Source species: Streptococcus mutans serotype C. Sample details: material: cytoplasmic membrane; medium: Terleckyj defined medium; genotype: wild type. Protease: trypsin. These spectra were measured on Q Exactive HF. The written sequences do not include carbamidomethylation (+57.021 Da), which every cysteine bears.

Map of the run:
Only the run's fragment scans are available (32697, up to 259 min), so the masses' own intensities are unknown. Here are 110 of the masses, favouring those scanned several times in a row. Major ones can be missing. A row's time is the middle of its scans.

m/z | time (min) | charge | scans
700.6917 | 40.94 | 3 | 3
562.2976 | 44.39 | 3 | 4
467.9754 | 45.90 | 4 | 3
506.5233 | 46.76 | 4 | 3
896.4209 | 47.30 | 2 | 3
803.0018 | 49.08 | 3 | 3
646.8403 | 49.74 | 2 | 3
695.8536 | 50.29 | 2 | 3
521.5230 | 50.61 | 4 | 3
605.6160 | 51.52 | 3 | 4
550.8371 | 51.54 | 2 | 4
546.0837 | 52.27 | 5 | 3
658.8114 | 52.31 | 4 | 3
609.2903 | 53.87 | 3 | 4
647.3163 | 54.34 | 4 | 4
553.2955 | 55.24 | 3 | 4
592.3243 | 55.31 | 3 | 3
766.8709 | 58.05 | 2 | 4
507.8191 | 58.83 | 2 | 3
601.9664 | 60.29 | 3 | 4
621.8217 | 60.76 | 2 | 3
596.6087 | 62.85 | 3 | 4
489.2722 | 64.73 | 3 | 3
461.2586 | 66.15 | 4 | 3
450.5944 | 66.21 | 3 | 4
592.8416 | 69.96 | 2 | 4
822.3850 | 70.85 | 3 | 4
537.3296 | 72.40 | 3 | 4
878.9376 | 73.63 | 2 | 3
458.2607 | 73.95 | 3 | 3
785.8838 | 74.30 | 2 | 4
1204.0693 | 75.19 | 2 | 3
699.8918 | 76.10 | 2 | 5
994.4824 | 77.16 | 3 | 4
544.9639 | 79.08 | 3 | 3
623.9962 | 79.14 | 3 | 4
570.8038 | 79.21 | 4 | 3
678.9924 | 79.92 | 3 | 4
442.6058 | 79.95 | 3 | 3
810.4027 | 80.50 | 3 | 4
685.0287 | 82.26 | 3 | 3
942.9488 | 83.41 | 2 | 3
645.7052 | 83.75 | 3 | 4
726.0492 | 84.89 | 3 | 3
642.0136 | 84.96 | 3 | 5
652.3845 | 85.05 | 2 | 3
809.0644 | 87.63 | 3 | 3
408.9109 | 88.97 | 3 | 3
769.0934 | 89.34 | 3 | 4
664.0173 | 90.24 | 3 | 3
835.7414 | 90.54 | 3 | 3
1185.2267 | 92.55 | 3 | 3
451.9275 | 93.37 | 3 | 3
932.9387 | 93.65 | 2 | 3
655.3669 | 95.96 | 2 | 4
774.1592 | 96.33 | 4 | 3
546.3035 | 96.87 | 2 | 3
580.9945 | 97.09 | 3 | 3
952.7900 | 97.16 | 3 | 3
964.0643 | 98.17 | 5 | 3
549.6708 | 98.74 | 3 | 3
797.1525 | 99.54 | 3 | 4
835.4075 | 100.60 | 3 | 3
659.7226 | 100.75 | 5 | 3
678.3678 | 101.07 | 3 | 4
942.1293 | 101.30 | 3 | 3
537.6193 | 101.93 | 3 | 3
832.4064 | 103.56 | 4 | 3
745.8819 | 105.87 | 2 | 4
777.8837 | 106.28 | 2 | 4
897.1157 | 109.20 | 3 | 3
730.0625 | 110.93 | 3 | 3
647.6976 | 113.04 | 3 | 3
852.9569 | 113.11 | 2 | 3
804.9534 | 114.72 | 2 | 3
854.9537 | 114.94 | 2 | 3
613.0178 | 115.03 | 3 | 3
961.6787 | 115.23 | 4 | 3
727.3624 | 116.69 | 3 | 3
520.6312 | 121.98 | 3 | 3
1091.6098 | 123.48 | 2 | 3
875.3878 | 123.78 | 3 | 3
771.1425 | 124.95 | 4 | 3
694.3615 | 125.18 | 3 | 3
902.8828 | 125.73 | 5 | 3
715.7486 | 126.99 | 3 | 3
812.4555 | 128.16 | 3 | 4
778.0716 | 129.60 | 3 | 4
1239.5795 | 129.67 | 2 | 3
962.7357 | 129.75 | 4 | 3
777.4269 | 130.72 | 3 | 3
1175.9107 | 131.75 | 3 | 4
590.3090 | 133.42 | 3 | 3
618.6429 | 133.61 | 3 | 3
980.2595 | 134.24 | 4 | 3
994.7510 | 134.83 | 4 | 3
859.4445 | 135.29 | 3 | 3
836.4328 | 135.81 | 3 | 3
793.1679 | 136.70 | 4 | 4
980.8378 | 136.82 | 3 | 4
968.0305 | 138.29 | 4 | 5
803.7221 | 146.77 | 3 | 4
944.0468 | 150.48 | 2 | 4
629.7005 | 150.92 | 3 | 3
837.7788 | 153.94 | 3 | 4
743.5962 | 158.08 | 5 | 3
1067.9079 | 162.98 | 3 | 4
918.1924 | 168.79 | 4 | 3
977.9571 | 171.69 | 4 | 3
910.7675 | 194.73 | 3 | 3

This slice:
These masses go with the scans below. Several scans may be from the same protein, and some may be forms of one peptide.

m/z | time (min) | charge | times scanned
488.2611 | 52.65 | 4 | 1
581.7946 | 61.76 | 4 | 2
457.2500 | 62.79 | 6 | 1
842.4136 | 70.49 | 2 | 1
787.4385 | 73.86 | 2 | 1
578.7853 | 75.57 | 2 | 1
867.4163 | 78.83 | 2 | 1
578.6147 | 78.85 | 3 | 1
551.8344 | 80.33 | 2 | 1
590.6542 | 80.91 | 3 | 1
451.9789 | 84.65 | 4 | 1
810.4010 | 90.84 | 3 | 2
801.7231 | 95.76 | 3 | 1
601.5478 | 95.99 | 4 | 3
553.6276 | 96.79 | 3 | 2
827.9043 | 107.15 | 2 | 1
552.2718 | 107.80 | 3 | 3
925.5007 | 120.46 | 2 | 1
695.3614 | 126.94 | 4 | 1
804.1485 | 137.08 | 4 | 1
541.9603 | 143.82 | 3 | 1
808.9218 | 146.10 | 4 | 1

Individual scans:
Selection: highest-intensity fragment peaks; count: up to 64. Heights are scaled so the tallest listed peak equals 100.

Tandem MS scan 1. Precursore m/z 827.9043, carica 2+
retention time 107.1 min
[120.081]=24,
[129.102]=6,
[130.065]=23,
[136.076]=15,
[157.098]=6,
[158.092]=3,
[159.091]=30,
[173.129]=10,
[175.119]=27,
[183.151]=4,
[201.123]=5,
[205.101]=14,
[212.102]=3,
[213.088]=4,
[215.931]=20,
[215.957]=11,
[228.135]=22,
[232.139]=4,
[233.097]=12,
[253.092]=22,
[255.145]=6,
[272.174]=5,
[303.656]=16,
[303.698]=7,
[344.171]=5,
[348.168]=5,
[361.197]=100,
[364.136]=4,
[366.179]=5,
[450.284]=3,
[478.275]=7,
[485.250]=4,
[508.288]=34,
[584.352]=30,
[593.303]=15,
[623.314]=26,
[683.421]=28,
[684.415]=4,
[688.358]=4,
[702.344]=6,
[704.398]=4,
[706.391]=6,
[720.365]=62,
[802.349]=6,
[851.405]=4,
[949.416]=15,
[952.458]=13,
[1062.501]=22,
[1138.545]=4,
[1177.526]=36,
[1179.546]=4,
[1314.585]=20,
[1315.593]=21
Ion assignments: 175.119 (y1), 361.197 (y2), 802.349 (y5), 949.416 (y6), 1062.501 (y7), 1177.526 (y8), 1314.585 (y9), 228.135 (b3), 478.275 (b5), 593.303 (b6), 706.391 (b7), 158.092 (y1-NH3), 344.171 (y2-NH3), 253.092 (int HD), 366.179 (int LHD), 120.081 (F immonium), 136.076 (Y immonium), 159.091 (W immonium), 1315.593 (y9 M+1)
Candidate peptides:
1. GGLLHDLFYYDWR - secure, 99%
From: HD domain-containing protein (IGS65_000170, A0AAX1K2F2)

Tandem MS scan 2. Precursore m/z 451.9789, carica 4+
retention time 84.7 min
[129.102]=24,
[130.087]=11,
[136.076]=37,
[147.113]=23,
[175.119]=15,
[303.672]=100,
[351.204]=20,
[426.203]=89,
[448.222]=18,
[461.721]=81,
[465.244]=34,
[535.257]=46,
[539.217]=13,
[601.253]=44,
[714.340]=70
Ion assignments: 147.113 (y1), 351.204 (y3), 465.244 (y4), 601.253 (b5), 714.340 (b6), 426.203 (b7^2), 461.721 (b8^2), 535.257 (b9^2), 129.102 (y1-H2O), 130.087 (y1-NH3), 448.222 (y4-NH3)
Candidate peptides:
1. DRVDDLHAFLSANGFK - secure, 99%
From: DEAD-box ATP-dependent RNA helicase CshB (cshB, A0AAX1JZX5)

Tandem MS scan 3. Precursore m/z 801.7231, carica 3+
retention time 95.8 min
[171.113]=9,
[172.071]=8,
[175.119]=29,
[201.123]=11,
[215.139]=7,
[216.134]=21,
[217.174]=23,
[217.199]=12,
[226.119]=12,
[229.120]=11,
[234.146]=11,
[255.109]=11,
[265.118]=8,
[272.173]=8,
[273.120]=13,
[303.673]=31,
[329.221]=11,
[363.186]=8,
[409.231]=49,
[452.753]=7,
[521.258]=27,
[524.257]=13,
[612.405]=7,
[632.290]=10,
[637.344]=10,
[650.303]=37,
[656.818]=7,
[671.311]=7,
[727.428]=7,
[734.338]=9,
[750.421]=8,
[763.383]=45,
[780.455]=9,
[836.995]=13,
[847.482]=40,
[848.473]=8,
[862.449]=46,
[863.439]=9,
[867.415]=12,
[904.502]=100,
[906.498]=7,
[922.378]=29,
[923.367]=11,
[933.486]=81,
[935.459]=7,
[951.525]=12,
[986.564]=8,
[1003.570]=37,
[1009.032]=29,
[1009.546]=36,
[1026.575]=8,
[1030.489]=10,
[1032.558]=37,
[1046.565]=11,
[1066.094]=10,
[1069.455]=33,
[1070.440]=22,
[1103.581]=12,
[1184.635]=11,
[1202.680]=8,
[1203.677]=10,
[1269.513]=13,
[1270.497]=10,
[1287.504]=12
Ion assignments: 175.119 (y1), 272.173 (y2), 409.231 (y3), 524.257 (y4), 637.344 (y5), 750.421 (y6), 847.482 (y7), 904.502 (y8), 452.753 (y8^2), 1003.570 (y9), 1203.677 (y11), 922.378 (b7), 1069.455 (b8), 1287.504 (b10), 1269.513 (b10-H2O), 1270.497 (b10-NH3)
Candidate peptides:
1. KYEQDEEFMSLVGPLIDHPR - secure, 99%
From: HD domain-containing protein (IGS65_000170, A0AAX1K2F2)
Likely co-fragmented peptide: SKIIGIDLGTTNSAVAVLEGTESK (3+, m/z 801.77): 216.134 (b2), 234.146 (y2), 329.221 (b3), 363.186 (y3), 521.258 (y5), 612.405 (b6), 650.303 (y6), 763.383 (y7), 862.449 (y8), 933.486 (y9), 1032.558 (y10)

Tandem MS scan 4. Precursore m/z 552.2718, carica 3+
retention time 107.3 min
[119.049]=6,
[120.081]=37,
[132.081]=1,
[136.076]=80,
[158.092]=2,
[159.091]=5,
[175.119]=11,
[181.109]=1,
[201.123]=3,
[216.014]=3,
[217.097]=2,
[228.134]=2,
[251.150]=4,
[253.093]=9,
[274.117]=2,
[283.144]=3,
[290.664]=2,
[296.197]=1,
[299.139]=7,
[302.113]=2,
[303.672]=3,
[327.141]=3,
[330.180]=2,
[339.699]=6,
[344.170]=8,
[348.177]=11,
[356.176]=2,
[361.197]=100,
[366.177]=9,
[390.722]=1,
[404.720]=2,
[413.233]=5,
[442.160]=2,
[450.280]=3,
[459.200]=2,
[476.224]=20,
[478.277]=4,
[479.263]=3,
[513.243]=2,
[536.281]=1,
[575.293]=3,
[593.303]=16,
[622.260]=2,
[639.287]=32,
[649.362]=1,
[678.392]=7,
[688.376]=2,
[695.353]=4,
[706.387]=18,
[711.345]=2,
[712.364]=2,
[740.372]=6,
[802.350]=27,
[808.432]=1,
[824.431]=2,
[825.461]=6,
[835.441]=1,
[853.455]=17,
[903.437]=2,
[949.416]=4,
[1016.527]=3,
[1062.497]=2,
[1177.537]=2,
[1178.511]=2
The same neutral mass as scan 1, in a different charge state and at about the same time. Recurring here: scan 1's b6, b7, y1, y2, y5, y6, y7 and y8.
Ion assignments: 175.119 (y1), 361.197 (y2), 476.224 (y3), 639.287 (y4), 802.350 (y5), 949.416 (y6), 1062.497 (y7), 1177.537 (y8), 228.134 (b3), 478.277 (b5), 593.303 (b6), 706.387 (b7), 853.455 (b8), 1016.527 (b9), 158.092 (y1-NH3), 344.170 (y2-NH3), 459.200 (y3-NH3), 622.260 (y4-NH3), 575.293 (b6-H2O), 688.376 (b7-H2O), 835.441 (b8-H2O), 450.280 (a5), 678.392 (a7), 825.461 (a8), 251.150 (int LH), 253.093 (int HD), 274.117 (int DW-CO), 302.113 (int DW), 366.177 (int LHD), 442.160 (int YYD), 479.263 (int LLHD), 513.243 (int HDLF), 120.081 (F immonium), 136.076 (Y immonium), 159.091 (W immonium)
Candidate peptides:
1. GGLLHDLFYYDWR - secure, 99%
From: HD domain-containing protein (IGS65_000170, A0AAX1K2F2)

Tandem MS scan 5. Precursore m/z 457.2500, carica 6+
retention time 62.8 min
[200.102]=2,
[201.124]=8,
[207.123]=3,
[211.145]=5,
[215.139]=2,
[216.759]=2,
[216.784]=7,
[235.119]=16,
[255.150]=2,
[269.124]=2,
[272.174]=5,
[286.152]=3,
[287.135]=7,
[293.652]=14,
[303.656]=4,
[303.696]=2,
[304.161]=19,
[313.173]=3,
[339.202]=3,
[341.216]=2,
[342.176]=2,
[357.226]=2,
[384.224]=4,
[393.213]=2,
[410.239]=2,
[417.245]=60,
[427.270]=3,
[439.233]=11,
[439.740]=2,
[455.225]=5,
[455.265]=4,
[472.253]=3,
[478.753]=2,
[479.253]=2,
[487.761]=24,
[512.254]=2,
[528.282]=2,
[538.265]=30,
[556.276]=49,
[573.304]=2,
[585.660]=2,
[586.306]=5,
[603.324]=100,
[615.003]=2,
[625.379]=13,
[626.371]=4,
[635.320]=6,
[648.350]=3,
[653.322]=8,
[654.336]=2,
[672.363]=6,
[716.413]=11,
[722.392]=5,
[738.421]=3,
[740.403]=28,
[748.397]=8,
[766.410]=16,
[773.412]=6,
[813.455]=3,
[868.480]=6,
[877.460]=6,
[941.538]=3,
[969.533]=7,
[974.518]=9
Ion assignments: 648.350 (y11^2), 215.139 (b2), 672.363 (b7), 722.392 (b13^2), 654.336 (b7-H2O), 868.480 (b9-CH4SO)
Candidate peptides:
1. TLSEGLAM[Oxidation]ILRELTDKSNIEVVYK - uncertain, 60%
From: Sensor histidine kinase (IGS65_005490, A0AAX1K0T8), if the peptide is right
Likely co-fragmented peptide: KYYTPLWLER (3+, m/z 456.91): 304.161 (y2), 417.245 (y3), 556.276 (b4), 603.324 (y4), 716.413 (y5), 766.410 (b6)

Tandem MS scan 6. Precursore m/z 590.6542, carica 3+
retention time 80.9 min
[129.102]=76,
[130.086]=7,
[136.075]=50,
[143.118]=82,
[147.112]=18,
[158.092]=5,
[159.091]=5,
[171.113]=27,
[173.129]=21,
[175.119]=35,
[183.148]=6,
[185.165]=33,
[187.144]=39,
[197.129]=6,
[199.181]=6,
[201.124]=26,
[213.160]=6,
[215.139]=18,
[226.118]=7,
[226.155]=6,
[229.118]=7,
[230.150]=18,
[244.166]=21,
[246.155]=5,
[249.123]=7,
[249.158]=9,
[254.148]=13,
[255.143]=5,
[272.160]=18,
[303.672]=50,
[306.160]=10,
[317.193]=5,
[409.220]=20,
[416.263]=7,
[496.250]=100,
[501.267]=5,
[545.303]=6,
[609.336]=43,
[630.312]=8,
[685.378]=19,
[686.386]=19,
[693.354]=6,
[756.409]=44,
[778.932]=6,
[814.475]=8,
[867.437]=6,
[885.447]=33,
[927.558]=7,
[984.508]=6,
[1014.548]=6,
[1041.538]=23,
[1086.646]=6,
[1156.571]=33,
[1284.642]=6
Ion assignments: 175.119 (y1), 246.155 (y2), 409.220 (y3), 496.250 (y4), 609.336 (y5), 756.409 (y6), 885.447 (y7), 984.508 (y8), 1041.538 (y9), 1156.571 (y10), 1284.642 (y11), 693.354 (y12^2), 171.113 (b2), 272.160 (b3), 1014.548 (b10), 158.092 (y1-NH3), 867.437 (y7-H2O), 254.148 (b3-H2O), 143.118 (a2), 244.166 (a3), 173.129 (int LS-CO), 187.144 (int IT-CO), 197.129 (int IT-H2O), 201.124 (int LS), 215.139 (int IT), 229.118 (int VE), 230.150 (int TK), 136.075 (Y immonium)
Candidate peptides:
1. GITLTKDGVEFLSYAR - secure, 99%
From: LysR family transcriptional regulator (IGS65_002195, A0AAX1K3G5)

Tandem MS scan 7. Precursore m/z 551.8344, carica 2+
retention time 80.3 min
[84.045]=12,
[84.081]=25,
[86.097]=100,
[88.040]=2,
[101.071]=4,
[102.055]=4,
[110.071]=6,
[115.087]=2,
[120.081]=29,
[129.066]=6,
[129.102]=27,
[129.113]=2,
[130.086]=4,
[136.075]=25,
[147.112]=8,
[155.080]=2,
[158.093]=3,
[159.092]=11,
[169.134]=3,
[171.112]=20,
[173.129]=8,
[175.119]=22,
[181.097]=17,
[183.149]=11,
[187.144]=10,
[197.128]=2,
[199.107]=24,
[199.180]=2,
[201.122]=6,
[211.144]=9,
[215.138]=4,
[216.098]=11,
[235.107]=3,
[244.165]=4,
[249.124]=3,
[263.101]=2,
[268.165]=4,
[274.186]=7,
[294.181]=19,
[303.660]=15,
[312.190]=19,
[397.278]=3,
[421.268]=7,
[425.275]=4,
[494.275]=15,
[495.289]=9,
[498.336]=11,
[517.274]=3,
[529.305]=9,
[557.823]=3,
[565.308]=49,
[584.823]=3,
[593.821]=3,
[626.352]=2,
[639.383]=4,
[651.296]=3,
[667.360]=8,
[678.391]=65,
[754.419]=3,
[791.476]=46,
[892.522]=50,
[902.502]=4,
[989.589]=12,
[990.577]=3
Ion assignments: 175.119 (y1), 494.275 (y4), 565.308 (y5), 678.391 (y6), 791.476 (y7), 892.522 (y8), 495.289 (y9^2), 211.144 (b2), 312.190 (b3), 425.275 (b4), 158.093 (y1-NH3), 294.181 (b3-H2O), 183.149 (a2), 397.278 (a4), 171.112 (int PT-CO), 181.097 (int PT-H2O), 187.144 (int TI-CO), 197.128 (int TI-H2O), 199.107 (int PT), 215.138 (int TI), 249.124 (int TF), 86.097 (L/I immonium), 120.081 (F immonium), 129.113 (R immonium)
Candidate peptides:
1. IPTIIATFAR - secure, 99%
From: Citrate synthase (citZ, Q59939)

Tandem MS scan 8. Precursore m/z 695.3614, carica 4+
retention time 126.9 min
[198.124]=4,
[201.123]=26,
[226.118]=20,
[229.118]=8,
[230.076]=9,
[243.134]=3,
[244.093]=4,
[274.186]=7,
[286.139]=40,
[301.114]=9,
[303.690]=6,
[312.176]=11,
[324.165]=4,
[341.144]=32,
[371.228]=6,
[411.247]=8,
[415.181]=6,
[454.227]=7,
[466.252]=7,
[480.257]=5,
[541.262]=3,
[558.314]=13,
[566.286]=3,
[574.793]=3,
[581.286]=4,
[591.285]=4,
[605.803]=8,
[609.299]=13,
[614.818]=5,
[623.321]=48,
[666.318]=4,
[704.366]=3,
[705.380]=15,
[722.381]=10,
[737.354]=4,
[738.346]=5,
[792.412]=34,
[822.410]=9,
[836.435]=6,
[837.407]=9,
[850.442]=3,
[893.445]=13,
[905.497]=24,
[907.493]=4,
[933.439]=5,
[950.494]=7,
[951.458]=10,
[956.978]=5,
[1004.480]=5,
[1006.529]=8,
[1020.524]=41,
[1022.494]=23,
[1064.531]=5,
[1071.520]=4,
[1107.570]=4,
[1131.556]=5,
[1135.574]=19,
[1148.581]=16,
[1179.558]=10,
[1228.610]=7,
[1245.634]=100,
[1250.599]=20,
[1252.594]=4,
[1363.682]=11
Ion assignments: 312.176 (y2), 411.247 (y3), 558.314 (y4), 705.380 (y5), 792.412 (y6), 905.497 (y7), 1020.524 (y8), 1148.581 (y9), 574.793 (y9^2), 1245.634 (y10), 623.321 (y10^2), 286.139 (b3), 1131.556 (y9-NH3), 566.286 (y9-NH3^2), 1228.610 (y10-NH3), 198.124 (int PQ-CO), 201.123 (int LS), 226.118 (int PQ), 229.118 (int LD), 230.076 (int ND), 243.134 (int IE), 244.093 (int QD), 301.114 (int NDA), 324.165 (int VSH), 341.144 (int PQD), 415.181 (int DIEG), 454.227 (int IPQD), 541.262 (int PQDLS)
Candidate peptides:
1. GLDIEGVSHVINDAIPQDLSFFVHR - probable, 90%
From: DEAD-box ATP-dependent RNA helicase CshB (cshB, A0AAX1JZX5)

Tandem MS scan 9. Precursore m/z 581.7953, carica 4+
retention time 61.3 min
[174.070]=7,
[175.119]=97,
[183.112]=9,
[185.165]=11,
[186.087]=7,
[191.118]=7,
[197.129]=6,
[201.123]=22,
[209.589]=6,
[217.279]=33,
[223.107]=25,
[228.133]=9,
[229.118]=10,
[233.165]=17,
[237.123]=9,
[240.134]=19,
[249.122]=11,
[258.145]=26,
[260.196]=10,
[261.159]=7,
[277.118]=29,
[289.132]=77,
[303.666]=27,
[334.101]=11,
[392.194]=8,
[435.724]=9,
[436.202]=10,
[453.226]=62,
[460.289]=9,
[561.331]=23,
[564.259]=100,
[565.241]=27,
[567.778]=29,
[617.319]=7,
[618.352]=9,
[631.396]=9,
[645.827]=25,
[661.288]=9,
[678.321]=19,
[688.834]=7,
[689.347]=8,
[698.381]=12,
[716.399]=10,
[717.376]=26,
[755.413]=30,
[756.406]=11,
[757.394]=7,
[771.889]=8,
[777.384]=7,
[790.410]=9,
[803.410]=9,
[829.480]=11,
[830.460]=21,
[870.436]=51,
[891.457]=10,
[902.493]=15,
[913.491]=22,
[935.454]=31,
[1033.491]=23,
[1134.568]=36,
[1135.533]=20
Ion assignments: -
Candidate peptides: no reliable match

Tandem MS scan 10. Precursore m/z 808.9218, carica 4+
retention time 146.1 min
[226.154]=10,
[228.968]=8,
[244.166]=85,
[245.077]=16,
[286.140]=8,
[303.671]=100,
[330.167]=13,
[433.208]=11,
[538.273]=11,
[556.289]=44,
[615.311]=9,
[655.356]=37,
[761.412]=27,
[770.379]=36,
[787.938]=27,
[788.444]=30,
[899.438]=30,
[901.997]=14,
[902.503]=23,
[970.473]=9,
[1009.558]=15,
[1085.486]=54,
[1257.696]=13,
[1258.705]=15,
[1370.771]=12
Ion assignments: 244.166 (y2), 1257.696 (y12), 1370.771 (y13), 787.938 (y15^2), 901.997 (y17^2), 556.289 (b5), 655.356 (b6), 770.379 (b7), 899.438 (b8), 970.473 (b9), 1085.486 (b10), 226.154 (y2-H2O), 538.273 (b5-H2O), 245.077 (int DE), 286.140 (int DLG), 330.167 (int TLD), 433.208 (int DLGF), 788.444 (y15^2 M+1), 902.503 (y17^2 M+1), 1258.705 (y12 M+1)
Candidate peptides:
1. AHTFVVDEADMTLDLGFLDTVDKIAASLPK - probable, 90%
From: DEAD-box ATP-dependent RNA helicase CshB (cshB, A0AAX1JZX5)

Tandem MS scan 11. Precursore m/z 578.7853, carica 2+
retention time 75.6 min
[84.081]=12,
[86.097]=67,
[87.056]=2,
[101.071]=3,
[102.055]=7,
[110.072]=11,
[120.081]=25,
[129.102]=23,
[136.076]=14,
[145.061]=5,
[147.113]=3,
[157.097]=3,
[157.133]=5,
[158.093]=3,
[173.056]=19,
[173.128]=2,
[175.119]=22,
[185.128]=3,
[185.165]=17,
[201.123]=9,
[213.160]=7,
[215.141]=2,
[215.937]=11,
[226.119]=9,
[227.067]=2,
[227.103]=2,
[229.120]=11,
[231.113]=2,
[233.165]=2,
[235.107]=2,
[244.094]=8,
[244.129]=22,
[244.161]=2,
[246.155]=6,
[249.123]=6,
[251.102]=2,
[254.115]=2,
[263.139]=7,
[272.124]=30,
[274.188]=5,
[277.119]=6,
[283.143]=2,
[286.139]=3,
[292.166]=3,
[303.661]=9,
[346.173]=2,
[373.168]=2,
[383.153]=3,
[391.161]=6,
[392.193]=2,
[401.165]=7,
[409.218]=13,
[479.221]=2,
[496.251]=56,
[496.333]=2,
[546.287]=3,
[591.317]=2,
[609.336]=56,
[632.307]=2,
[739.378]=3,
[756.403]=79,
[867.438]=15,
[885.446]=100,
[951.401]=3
Against scan 6, the neutral mass is about 613.38 Da lighter. The peaks in common include that scan's y1, y2, y3, y4, y5, y6 and y7. Moved by the same mass: scan 6's b10 to 401.165 (b4 here).
Ion assignments: 175.119 (y1), 246.155 (y2), 409.218 (y3), 496.251 (y4), 609.336 (y5), 756.403 (y6), 885.446 (y7), 173.056 (b2), 272.124 (b3), 401.165 (b4), 158.093 (y1-NH3), 392.193 (y3-NH3), 479.221 (y4-NH3), 739.378 (y6-NH3), 867.438 (y7-H2O), 254.115 (b3-H2O), 383.153 (b4-H2O), 145.061 (a2), 244.129 (a3), 373.168 (a4), 129.102 (int GV-CO), 157.097 (int GV), 173.128 (int LS-CO), 201.123 (int LS), 229.120 (int VE), 235.107 (int YA), 249.123 (int EF-CO), 251.102 (int SY), 277.119 (int EF), 286.139 (int GVE), 86.097 (L/I immonium), 102.055 (E immonium), 120.081 (F immonium), 136.076 (Y immonium)
Candidate peptides:
1. DGVEFLSYAR - secure, 99%
From: LysR family transcriptional regulator (IGS65_002195, A0AAX1K3G5)

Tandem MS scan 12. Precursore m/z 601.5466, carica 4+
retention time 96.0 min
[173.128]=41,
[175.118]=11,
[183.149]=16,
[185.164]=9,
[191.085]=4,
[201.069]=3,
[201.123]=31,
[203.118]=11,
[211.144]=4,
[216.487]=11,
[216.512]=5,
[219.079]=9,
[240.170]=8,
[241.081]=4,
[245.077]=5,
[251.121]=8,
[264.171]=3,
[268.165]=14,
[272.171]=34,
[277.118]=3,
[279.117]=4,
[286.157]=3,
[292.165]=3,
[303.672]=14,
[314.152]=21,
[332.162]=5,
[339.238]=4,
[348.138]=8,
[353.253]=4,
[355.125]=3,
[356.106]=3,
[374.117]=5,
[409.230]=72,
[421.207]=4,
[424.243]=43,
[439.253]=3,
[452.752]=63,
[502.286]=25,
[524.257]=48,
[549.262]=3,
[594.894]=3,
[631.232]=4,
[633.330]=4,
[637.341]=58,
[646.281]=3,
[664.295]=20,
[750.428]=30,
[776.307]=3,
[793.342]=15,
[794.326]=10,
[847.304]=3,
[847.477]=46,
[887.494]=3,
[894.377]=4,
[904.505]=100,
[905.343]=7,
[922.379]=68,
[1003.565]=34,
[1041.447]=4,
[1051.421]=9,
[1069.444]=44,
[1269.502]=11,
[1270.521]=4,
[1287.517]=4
Same neutral mass as scan 3, at another charge and at about the same time. Shared peaks include that scan's y3, y4, y5, y6, y7, y8, y8^2 and y9.
Ion assignments: 175.118 (y1), 272.171 (y2), 409.230 (y3), 524.257 (y4), 637.341 (y5), 750.428 (y6), 847.477 (y7), 424.243 (y7^2), 904.505 (y8), 452.752 (y8^2), 1003.565 (y9), 502.286 (y9^2), 292.165 (b2), 421.207 (b3), 549.262 (b4), 664.295 (b5), 793.342 (b6), 922.379 (b7), 1069.444 (b8), 1287.517 (b10), 646.281 (b5-H2O), 776.307 (b6-NH3), 905.343 (b7-NH3), 1269.502 (b10-H2O), 264.171 (a2), 894.377 (a7), 1041.447 (a8), 173.128 (int SL-CO), 183.149 (int PL-CO), 191.085 (int MS-CO), 201.069 (int MS-H2O), 201.123 (int SL), 211.144 (int PL), 219.079 (int MS), 245.077 (int DE), 251.121 (int FM-CO), 268.165 (int GPL), 277.118 (int EF), 279.117 (int FM), 314.152 (int MSL-H2O), 332.162 (int MSL), 356.106 (int DEE-H2O), 374.117 (int DEE), 439.253 (int PLID)
Candidate peptides:
1. KYEQDEEFMSLVGPLIDHPR - secure, 99%
From: HD domain-containing protein (IGS65_000170, A0AAX1K2F2)

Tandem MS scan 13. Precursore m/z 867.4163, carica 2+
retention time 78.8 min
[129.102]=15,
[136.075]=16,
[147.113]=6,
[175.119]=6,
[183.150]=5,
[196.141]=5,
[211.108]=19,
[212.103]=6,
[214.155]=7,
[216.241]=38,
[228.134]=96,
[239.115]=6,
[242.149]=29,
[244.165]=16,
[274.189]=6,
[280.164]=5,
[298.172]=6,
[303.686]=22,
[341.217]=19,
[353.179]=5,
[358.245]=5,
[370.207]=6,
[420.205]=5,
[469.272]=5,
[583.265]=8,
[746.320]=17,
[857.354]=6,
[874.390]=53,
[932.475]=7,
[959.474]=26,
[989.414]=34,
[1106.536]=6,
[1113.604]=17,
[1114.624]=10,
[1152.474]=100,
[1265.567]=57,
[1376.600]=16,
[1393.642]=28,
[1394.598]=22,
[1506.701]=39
Ion assignments: 175.119 (y1), 420.205 (y3), 583.265 (y4), 746.320 (y5), 874.390 (y6), 989.414 (y7), 1152.474 (y8), 1265.567 (y9), 1506.701 (y11), 228.134 (b2), 341.217 (b3), 469.272 (b4), 857.354 (y6-NH3), 1376.600 (y10-NH3), 211.108 (b2-NH3), 214.155 (int QL-CO), 242.149 (int QL), 370.207 (int QLQ), 136.075 (Y immonium)
Candidate peptides:
1. VQLQIYDQYYNMR - secure, 99%
From: Peptidase T (pepT, Q8CWX9)

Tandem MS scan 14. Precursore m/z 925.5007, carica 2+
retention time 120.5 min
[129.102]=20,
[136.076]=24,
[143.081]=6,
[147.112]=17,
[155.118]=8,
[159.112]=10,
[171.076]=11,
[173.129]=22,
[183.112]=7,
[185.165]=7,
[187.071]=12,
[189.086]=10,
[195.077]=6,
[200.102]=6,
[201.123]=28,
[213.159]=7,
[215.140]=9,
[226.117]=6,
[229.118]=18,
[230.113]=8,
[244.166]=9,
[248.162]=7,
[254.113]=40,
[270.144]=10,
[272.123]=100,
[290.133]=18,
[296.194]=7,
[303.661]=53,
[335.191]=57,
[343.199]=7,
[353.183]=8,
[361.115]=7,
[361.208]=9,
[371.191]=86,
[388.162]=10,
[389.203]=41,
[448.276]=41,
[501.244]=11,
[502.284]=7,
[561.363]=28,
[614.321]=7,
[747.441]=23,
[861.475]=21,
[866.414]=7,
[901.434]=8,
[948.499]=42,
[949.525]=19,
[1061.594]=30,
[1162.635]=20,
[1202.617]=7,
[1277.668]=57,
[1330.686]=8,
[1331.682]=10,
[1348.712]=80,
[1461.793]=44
Ion assignments: 147.112 (y1), 248.162 (y2), 335.191 (y3), 448.276 (y4), 561.363 (y5), 747.441 (y6), 861.475 (y7), 948.499 (y8), 1061.594 (y9), 1162.635 (y10), 1277.668 (y11), 1348.712 (y12), 1461.793 (y13), 189.086 (b2), 290.133 (b3), 389.203 (b4), 502.284 (b5), 129.102 (y1-H2O), 1330.686 (y12-H2O), 1331.682 (y12-NH3), 171.076 (b2-H2O), 272.123 (b3-H2O), 371.191 (b4-H2O), 361.208 (a4), 173.129 (int TV-CO), 183.112 (int TV-H2O), 185.165 (int VI-CO), 187.071 (int AD), 201.123 (int TV), 213.159 (int VI), 215.140 (int TI), 388.162 (int SNW), 501.244 (int ISNW)
Candidate peptides:
1. TSTVIADTISNWLISTK - secure, 99%
From: DEAD-box ATP-dependent RNA helicase CshB (cshB, A0AAX1JZX5)

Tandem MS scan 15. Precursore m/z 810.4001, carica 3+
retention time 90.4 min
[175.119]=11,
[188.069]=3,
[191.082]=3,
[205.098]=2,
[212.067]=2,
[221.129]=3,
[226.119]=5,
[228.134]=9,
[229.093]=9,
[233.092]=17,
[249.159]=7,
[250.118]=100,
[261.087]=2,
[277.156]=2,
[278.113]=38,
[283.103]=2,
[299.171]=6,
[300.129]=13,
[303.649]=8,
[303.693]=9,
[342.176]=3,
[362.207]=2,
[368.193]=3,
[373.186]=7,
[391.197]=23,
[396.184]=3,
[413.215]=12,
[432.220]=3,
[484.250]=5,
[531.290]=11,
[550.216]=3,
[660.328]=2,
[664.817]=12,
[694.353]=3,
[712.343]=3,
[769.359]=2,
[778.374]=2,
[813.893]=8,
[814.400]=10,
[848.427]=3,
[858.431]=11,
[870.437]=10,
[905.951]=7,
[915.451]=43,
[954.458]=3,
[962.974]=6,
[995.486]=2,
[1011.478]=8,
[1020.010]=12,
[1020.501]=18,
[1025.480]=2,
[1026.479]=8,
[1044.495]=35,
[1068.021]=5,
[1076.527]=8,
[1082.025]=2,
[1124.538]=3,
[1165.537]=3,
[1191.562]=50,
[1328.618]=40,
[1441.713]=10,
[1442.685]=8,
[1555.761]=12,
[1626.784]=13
Ion assignments: 175.119 (y1), 432.220 (y3), 531.290 (y4), 660.328 (y5), 858.431 (y7), 915.451 (y8), 1044.495 (y9), 1191.562 (y10), 1328.618 (y11), 664.817 (y11^2), 1441.713 (y12), 1555.761 (y13), 778.374 (y13^2), 1626.784 (y14), 813.893 (y14^2), 870.437 (y15^2), 905.951 (y16^2), 962.974 (y17^2), 1020.010 (y18^2), 1076.527 (y19^2), 278.113 (b2), 391.197 (b3), 1026.479 (y9-H2O), 712.343 (y12-H2O^2), 954.458 (y17-NH3^2), 1011.478 (y18-NH3^2), 1068.021 (y19-NH3^2), 261.087 (b2-NH3), 373.186 (b3-H2O), 250.118 (a2), 228.134 (int IN), 229.093 (int NN), 249.159 (int YI-CO), 277.156 (int YI), 299.171 (int NAL), 300.129 (int NNA), 342.176 (int INN), 413.215 (int INNA), 814.400 (y14^2 M+1)
Candidate peptides:
1. NYINNALANLHFEGPTEVQER - secure, 99%
From: DEAD-box ATP-dependent RNA helicase CshB (cshB, A0AAX1JZX5)

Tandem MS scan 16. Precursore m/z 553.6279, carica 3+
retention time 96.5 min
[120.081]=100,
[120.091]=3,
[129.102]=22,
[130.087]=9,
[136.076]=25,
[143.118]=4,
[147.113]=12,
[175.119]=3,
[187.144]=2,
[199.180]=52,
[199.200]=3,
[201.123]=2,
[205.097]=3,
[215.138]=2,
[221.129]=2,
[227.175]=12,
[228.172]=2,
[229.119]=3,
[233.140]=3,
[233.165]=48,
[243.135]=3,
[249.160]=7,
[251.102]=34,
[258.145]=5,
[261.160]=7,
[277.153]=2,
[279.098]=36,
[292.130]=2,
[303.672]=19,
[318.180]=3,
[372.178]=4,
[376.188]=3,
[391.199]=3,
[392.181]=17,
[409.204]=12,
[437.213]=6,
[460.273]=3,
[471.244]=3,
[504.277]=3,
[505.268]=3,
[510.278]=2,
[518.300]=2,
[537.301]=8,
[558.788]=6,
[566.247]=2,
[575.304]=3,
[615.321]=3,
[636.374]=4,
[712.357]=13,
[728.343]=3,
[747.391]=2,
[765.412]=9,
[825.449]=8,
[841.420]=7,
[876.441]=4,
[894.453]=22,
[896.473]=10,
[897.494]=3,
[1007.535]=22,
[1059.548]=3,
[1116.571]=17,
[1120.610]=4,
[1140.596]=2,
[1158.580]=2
Ion assignments: 147.113 (y1), 409.204 (y3), 537.301 (y4), 636.374 (y5), 1007.535 (y8), 504.277 (y8^2), 1120.610 (y9), 261.160 (b2), 376.188 (b3), 765.412 (b6), 894.453 (b7), 129.102 (y1-H2O), 130.087 (y1-NH3), 391.199 (y3-H2O), 392.181 (y3-NH3), 747.391 (y6-H2O), 876.441 (b7-H2O), 233.165 (a2), 201.123 (int ID-CO), 215.138 (int LE-CO), 228.172 (int VK), 229.119 (int ID), 243.135 (int LE), 249.160 (int YL-CO), 251.102 (int DY-CO), 277.153 (int YL), 279.098 (int DY), 372.178 (int LEE), 471.244 (int LEEV), 120.081 (F immonium), 136.076 (Y immonium)
Candidate peptides:
1. FIDYLLEEVKFDK - secure, 99%
From: LysR family transcriptional regulator (IGS65_002195, A0AAX1K3G5)
Likely co-fragmented peptide: LIFGIGYALHDAIEK (3+, m/z 553.97): 227.175 (b2), 460.273 (y4), 575.304 (y5), 712.357 (y6), 825.449 (y7), 1059.548 (y9), 1116.571 (y10)

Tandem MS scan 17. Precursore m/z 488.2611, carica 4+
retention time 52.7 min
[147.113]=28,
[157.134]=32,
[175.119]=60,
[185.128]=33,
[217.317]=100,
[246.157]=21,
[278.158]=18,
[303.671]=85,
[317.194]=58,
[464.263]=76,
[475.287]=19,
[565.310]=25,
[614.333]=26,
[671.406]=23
Ion assignments: 175.119 (y1), 246.157 (y2), 317.194 (y3), 464.263 (y4), 565.310 (y5), 185.128 (b2), 614.333 (b11^2), 157.134 (a2)
Candidate peptides:
1. ALVLHAEHELNASTFAAR - probable, 90%
From: Citrate synthase (citZ, Q59939)

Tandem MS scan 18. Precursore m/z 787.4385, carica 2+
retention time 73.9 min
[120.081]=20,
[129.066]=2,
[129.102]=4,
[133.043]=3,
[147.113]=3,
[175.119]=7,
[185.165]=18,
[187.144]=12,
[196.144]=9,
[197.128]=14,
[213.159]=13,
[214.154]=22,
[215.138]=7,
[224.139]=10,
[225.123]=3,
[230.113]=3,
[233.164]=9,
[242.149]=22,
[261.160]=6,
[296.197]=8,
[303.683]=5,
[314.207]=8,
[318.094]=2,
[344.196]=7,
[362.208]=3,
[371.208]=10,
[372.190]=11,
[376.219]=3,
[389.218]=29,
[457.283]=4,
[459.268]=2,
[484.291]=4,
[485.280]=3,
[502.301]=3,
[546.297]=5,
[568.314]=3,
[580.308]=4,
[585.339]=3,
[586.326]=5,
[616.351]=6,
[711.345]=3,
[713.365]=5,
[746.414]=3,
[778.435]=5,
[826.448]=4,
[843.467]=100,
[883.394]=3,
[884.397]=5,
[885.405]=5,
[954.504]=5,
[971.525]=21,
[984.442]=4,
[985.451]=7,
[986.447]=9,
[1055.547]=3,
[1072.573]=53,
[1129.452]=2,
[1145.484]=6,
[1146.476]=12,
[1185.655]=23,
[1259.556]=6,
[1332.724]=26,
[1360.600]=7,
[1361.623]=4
Ion assignments: 175.119 (y1), 459.268 (y4), 546.297 (y5), 746.414 (y7), 843.467 (y8), 971.525 (y9), 1072.573 (y10), 1185.655 (y11), 1332.724 (y12), 242.149 (b2), 389.218 (b3), 502.301 (b4), 826.448 (y8-NH3), 954.504 (y9-NH3), 1055.547 (y10-NH3), 224.139 (b2-H2O), 225.123 (b2-NH3), 371.208 (b3-H2O), 372.190 (b3-NH3), 484.291 (b4-H2O), 485.280 (b4-NH3), 585.339 (b5-H2O), 586.326 (b5-NH3), 214.154 (a2), 778.435 (parent-H2O^2), 187.144 (int IT-CO), 197.128 (int IT-H2O), 215.138 (int IT), 230.113 (int TQ), 233.164 (int LF-CO), 261.160 (int LF), 344.196 (int FIT-H2O), 362.208 (int FIT), 120.081 (F immonium)
Candidate peptides:
1. QLFITQPSLSNAVR - secure, 99%
From: LysR family transcriptional regulator (IGS65_002195, A0AAX1K3G5)
Likely co-fragmented peptide: VITLCTGDMGFSAAK (2+, m/z 785.88): 147.113 (y1), 213.159 (b2), 314.207 (b3), 376.219 (y4), 580.308 (y6), 711.345 (y7), 883.394 (y9), 984.442 (y10)

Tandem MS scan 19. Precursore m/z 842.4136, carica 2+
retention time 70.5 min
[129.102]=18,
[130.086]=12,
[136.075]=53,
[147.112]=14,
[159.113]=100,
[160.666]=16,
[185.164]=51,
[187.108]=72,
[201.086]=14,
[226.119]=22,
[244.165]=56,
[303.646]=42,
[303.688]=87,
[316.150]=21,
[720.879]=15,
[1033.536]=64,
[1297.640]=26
Ion assignments: 147.112 (y1), 1033.536 (y9), 1297.640 (y11), 187.108 (b2), 316.150 (b3), 129.102 (y1-H2O), 130.086 (y1-NH3), 159.113 (a2), 201.086 (int EA), 136.075 (Y immonium)
Candidate peptides:
1. SVEATYDQSIQLMAK - probable, 90%
From: Citrate synthase (citZ, Q59939)

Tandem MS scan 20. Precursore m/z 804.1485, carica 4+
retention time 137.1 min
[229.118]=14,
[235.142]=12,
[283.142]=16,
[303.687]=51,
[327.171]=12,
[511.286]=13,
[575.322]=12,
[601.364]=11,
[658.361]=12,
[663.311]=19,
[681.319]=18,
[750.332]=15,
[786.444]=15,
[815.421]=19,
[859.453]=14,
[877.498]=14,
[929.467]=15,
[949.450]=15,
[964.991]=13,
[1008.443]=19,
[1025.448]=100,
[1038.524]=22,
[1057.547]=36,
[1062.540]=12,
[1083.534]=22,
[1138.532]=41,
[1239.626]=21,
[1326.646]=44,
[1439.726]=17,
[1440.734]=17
Ion assignments: 859.453 (y7), 1083.534 (y9), 1239.626 (y11), 1326.646 (y12), 1439.726 (y13), 929.467 (y17^2), 964.991 (y18^2), 1038.524 (y19^2), 229.118 (b2), 681.319 (b6), 1025.448 (b9), 1138.532 (b10), 663.311 (b6-H2O), 750.332 (b7-H2O), 1008.443 (b9-NH3), 1440.734 (y13 M+1)
Candidate peptides:
1. DLHDTVSQELFASSMILSGVSHNLDQLEK - probable, 90%
From: Sensor histidine kinase (IGS65_005490, A0AAX1K0T8)

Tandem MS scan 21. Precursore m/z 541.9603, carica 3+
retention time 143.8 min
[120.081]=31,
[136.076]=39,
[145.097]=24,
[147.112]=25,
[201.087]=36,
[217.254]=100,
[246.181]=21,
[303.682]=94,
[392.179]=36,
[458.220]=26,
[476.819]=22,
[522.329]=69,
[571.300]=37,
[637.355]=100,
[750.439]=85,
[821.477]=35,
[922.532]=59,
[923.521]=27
Ion assignments: 147.112 (y1), 246.181 (y2), 522.329 (y4), 637.355 (y5), 750.439 (y6), 821.477 (y7), 922.532 (y8), 458.220 (b5), 201.087 (int AE), 392.179 (int IDY), 136.076 (Y immonium)
Candidate peptides:
1. SGIAEIMTAIDYLVK - secure, 99%
From: Peptidase T (pepT, Q8CWX9)

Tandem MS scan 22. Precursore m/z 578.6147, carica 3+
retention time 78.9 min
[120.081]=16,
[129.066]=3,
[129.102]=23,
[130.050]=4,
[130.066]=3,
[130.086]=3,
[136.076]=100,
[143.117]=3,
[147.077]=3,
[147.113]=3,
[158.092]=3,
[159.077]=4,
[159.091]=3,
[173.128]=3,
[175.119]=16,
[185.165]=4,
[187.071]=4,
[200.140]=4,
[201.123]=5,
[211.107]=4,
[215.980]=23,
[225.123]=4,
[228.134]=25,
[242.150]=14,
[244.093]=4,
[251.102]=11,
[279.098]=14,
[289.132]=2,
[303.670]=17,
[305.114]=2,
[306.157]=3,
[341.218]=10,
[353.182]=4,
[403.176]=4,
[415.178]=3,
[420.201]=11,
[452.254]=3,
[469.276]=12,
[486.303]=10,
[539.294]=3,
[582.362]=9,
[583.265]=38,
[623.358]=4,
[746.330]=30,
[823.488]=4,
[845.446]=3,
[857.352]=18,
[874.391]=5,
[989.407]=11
Same neutral mass as scan 13, in a different charge state and at about the same time. The peaks in common include that scan's b3, b4, y1, y3, y4, y5, y6 and y7.
Ion assignments: 175.119 (y1), 306.157 (y2), 420.201 (y3), 583.265 (y4), 746.330 (y5), 874.391 (y6), 989.407 (y7), 228.134 (b2), 341.218 (b3), 469.276 (b4), 582.362 (b5), 158.092 (y1-NH3), 289.132 (y2-NH3), 403.176 (y3-NH3), 857.352 (y6-NH3), 211.107 (b2-NH3), 452.254 (b4-NH3), 200.140 (a2), 242.150 (int QL), 244.093 (int DQ), 251.102 (int YD-CO), 279.098 (int YD), 136.076 (Y immonium)
Candidate peptides:
1. VQLQIYDQYYNMR - secure, 99%
From: Peptidase T (pepT, Q8CWX9)

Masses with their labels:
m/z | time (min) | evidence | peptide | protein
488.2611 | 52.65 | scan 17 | ALVLHAEHELNASTFAAR | citZ
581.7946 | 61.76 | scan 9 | unknown | -
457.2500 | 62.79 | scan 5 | TLSEGLAM[Oxidation]ILRELTDKSNIEVVYK (uncertain) | Sensor histidine kinase (A0AAX1K0T8), if the peptide is right
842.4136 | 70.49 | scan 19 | SVEATYDQSIQLMAK | citZ
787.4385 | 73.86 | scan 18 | QLFITQPSLSNAVR | LysR family transcriptional regulator (A0AAX1K3G5)
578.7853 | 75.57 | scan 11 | DGVEFLSYAR | LysR family transcriptional regulator (A0AAX1K3G5)
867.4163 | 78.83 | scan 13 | VQLQIYDQYYNMR | pepT
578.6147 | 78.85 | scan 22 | VQLQIYDQYYNMR | pepT
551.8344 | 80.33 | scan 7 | IPTIIATFAR | citZ
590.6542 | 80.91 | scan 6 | GITLTKDGVEFLSYAR | LysR family transcriptional regulator (A0AAX1K3G5)
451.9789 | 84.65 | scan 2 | DRVDDLHAFLSANGFK | cshB
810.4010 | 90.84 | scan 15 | NYINNALANLHFEGPTEVQER | cshB
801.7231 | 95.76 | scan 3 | KYEQDEEFMSLVGPLIDHPR | HD domain-containing protein (A0AAX1K2F2)
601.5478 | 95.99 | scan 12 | KYEQDEEFMSLVGPLIDHPR | HD domain-containing protein (A0AAX1K2F2)
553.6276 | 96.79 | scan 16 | FIDYLLEEVKFDK | LysR family transcriptional regulator (A0AAX1K3G5)
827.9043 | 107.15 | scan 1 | GGLLHDLFYYDWR | HD domain-containing protein (A0AAX1K2F2)
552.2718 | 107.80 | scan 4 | GGLLHDLFYYDWR | HD domain-containing protein (A0AAX1K2F2)
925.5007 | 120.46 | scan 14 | TSTVIADTISNWLISTK | cshB
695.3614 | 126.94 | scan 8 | GLDIEGVSHVINDAIPQDLSFFVHR | cshB
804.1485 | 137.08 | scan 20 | DLHDTVSQELFASSMILSGVSHNLDQLEK | Sensor histidine kinase (A0AAX1K0T8)
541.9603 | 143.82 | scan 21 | SGIAEIMTAIDYLVK | pepT
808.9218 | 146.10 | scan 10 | AHTFVVDEADMTLDLGFLDTVDKIAASLPK | cshB

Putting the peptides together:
- Scans 1, 3, 4 and 12: 2 peptides of HD domain-containing protein (IGS65_000170, A0AAX1K2F2). These scans cover residues 3-22 and 65-77 of its 167 residues.
- Scans 2, 8, 10, 14 and 15: 5 peptides of DEAD-box ATP-dependent RNA helicase CshB (cshB, A0AAX1JZX5). These scans cover residues 10-30, 147-176, 209-225, 253-268 and 305-329 of its 447 residues.
- Scans 6, 11, 16 and 18: 4 peptides of LysR family transcriptional regulator (IGS65_002195, A0AAX1K3G5). These scans cover residues 24-37, 54-69 and 290-302 of its 302 residues.
- Scans 7, 17 and 19: 3 peptides of Citrate synthase (citZ, Q59939). These scans cover residues 113-137 and 177-194 of its 372 residues.
- Scans 13, 21 and 22: 2 peptides of Peptidase T (pepT, Q8CWX9). These scans cover residues 144-158 and 312-324 of its 406 residues.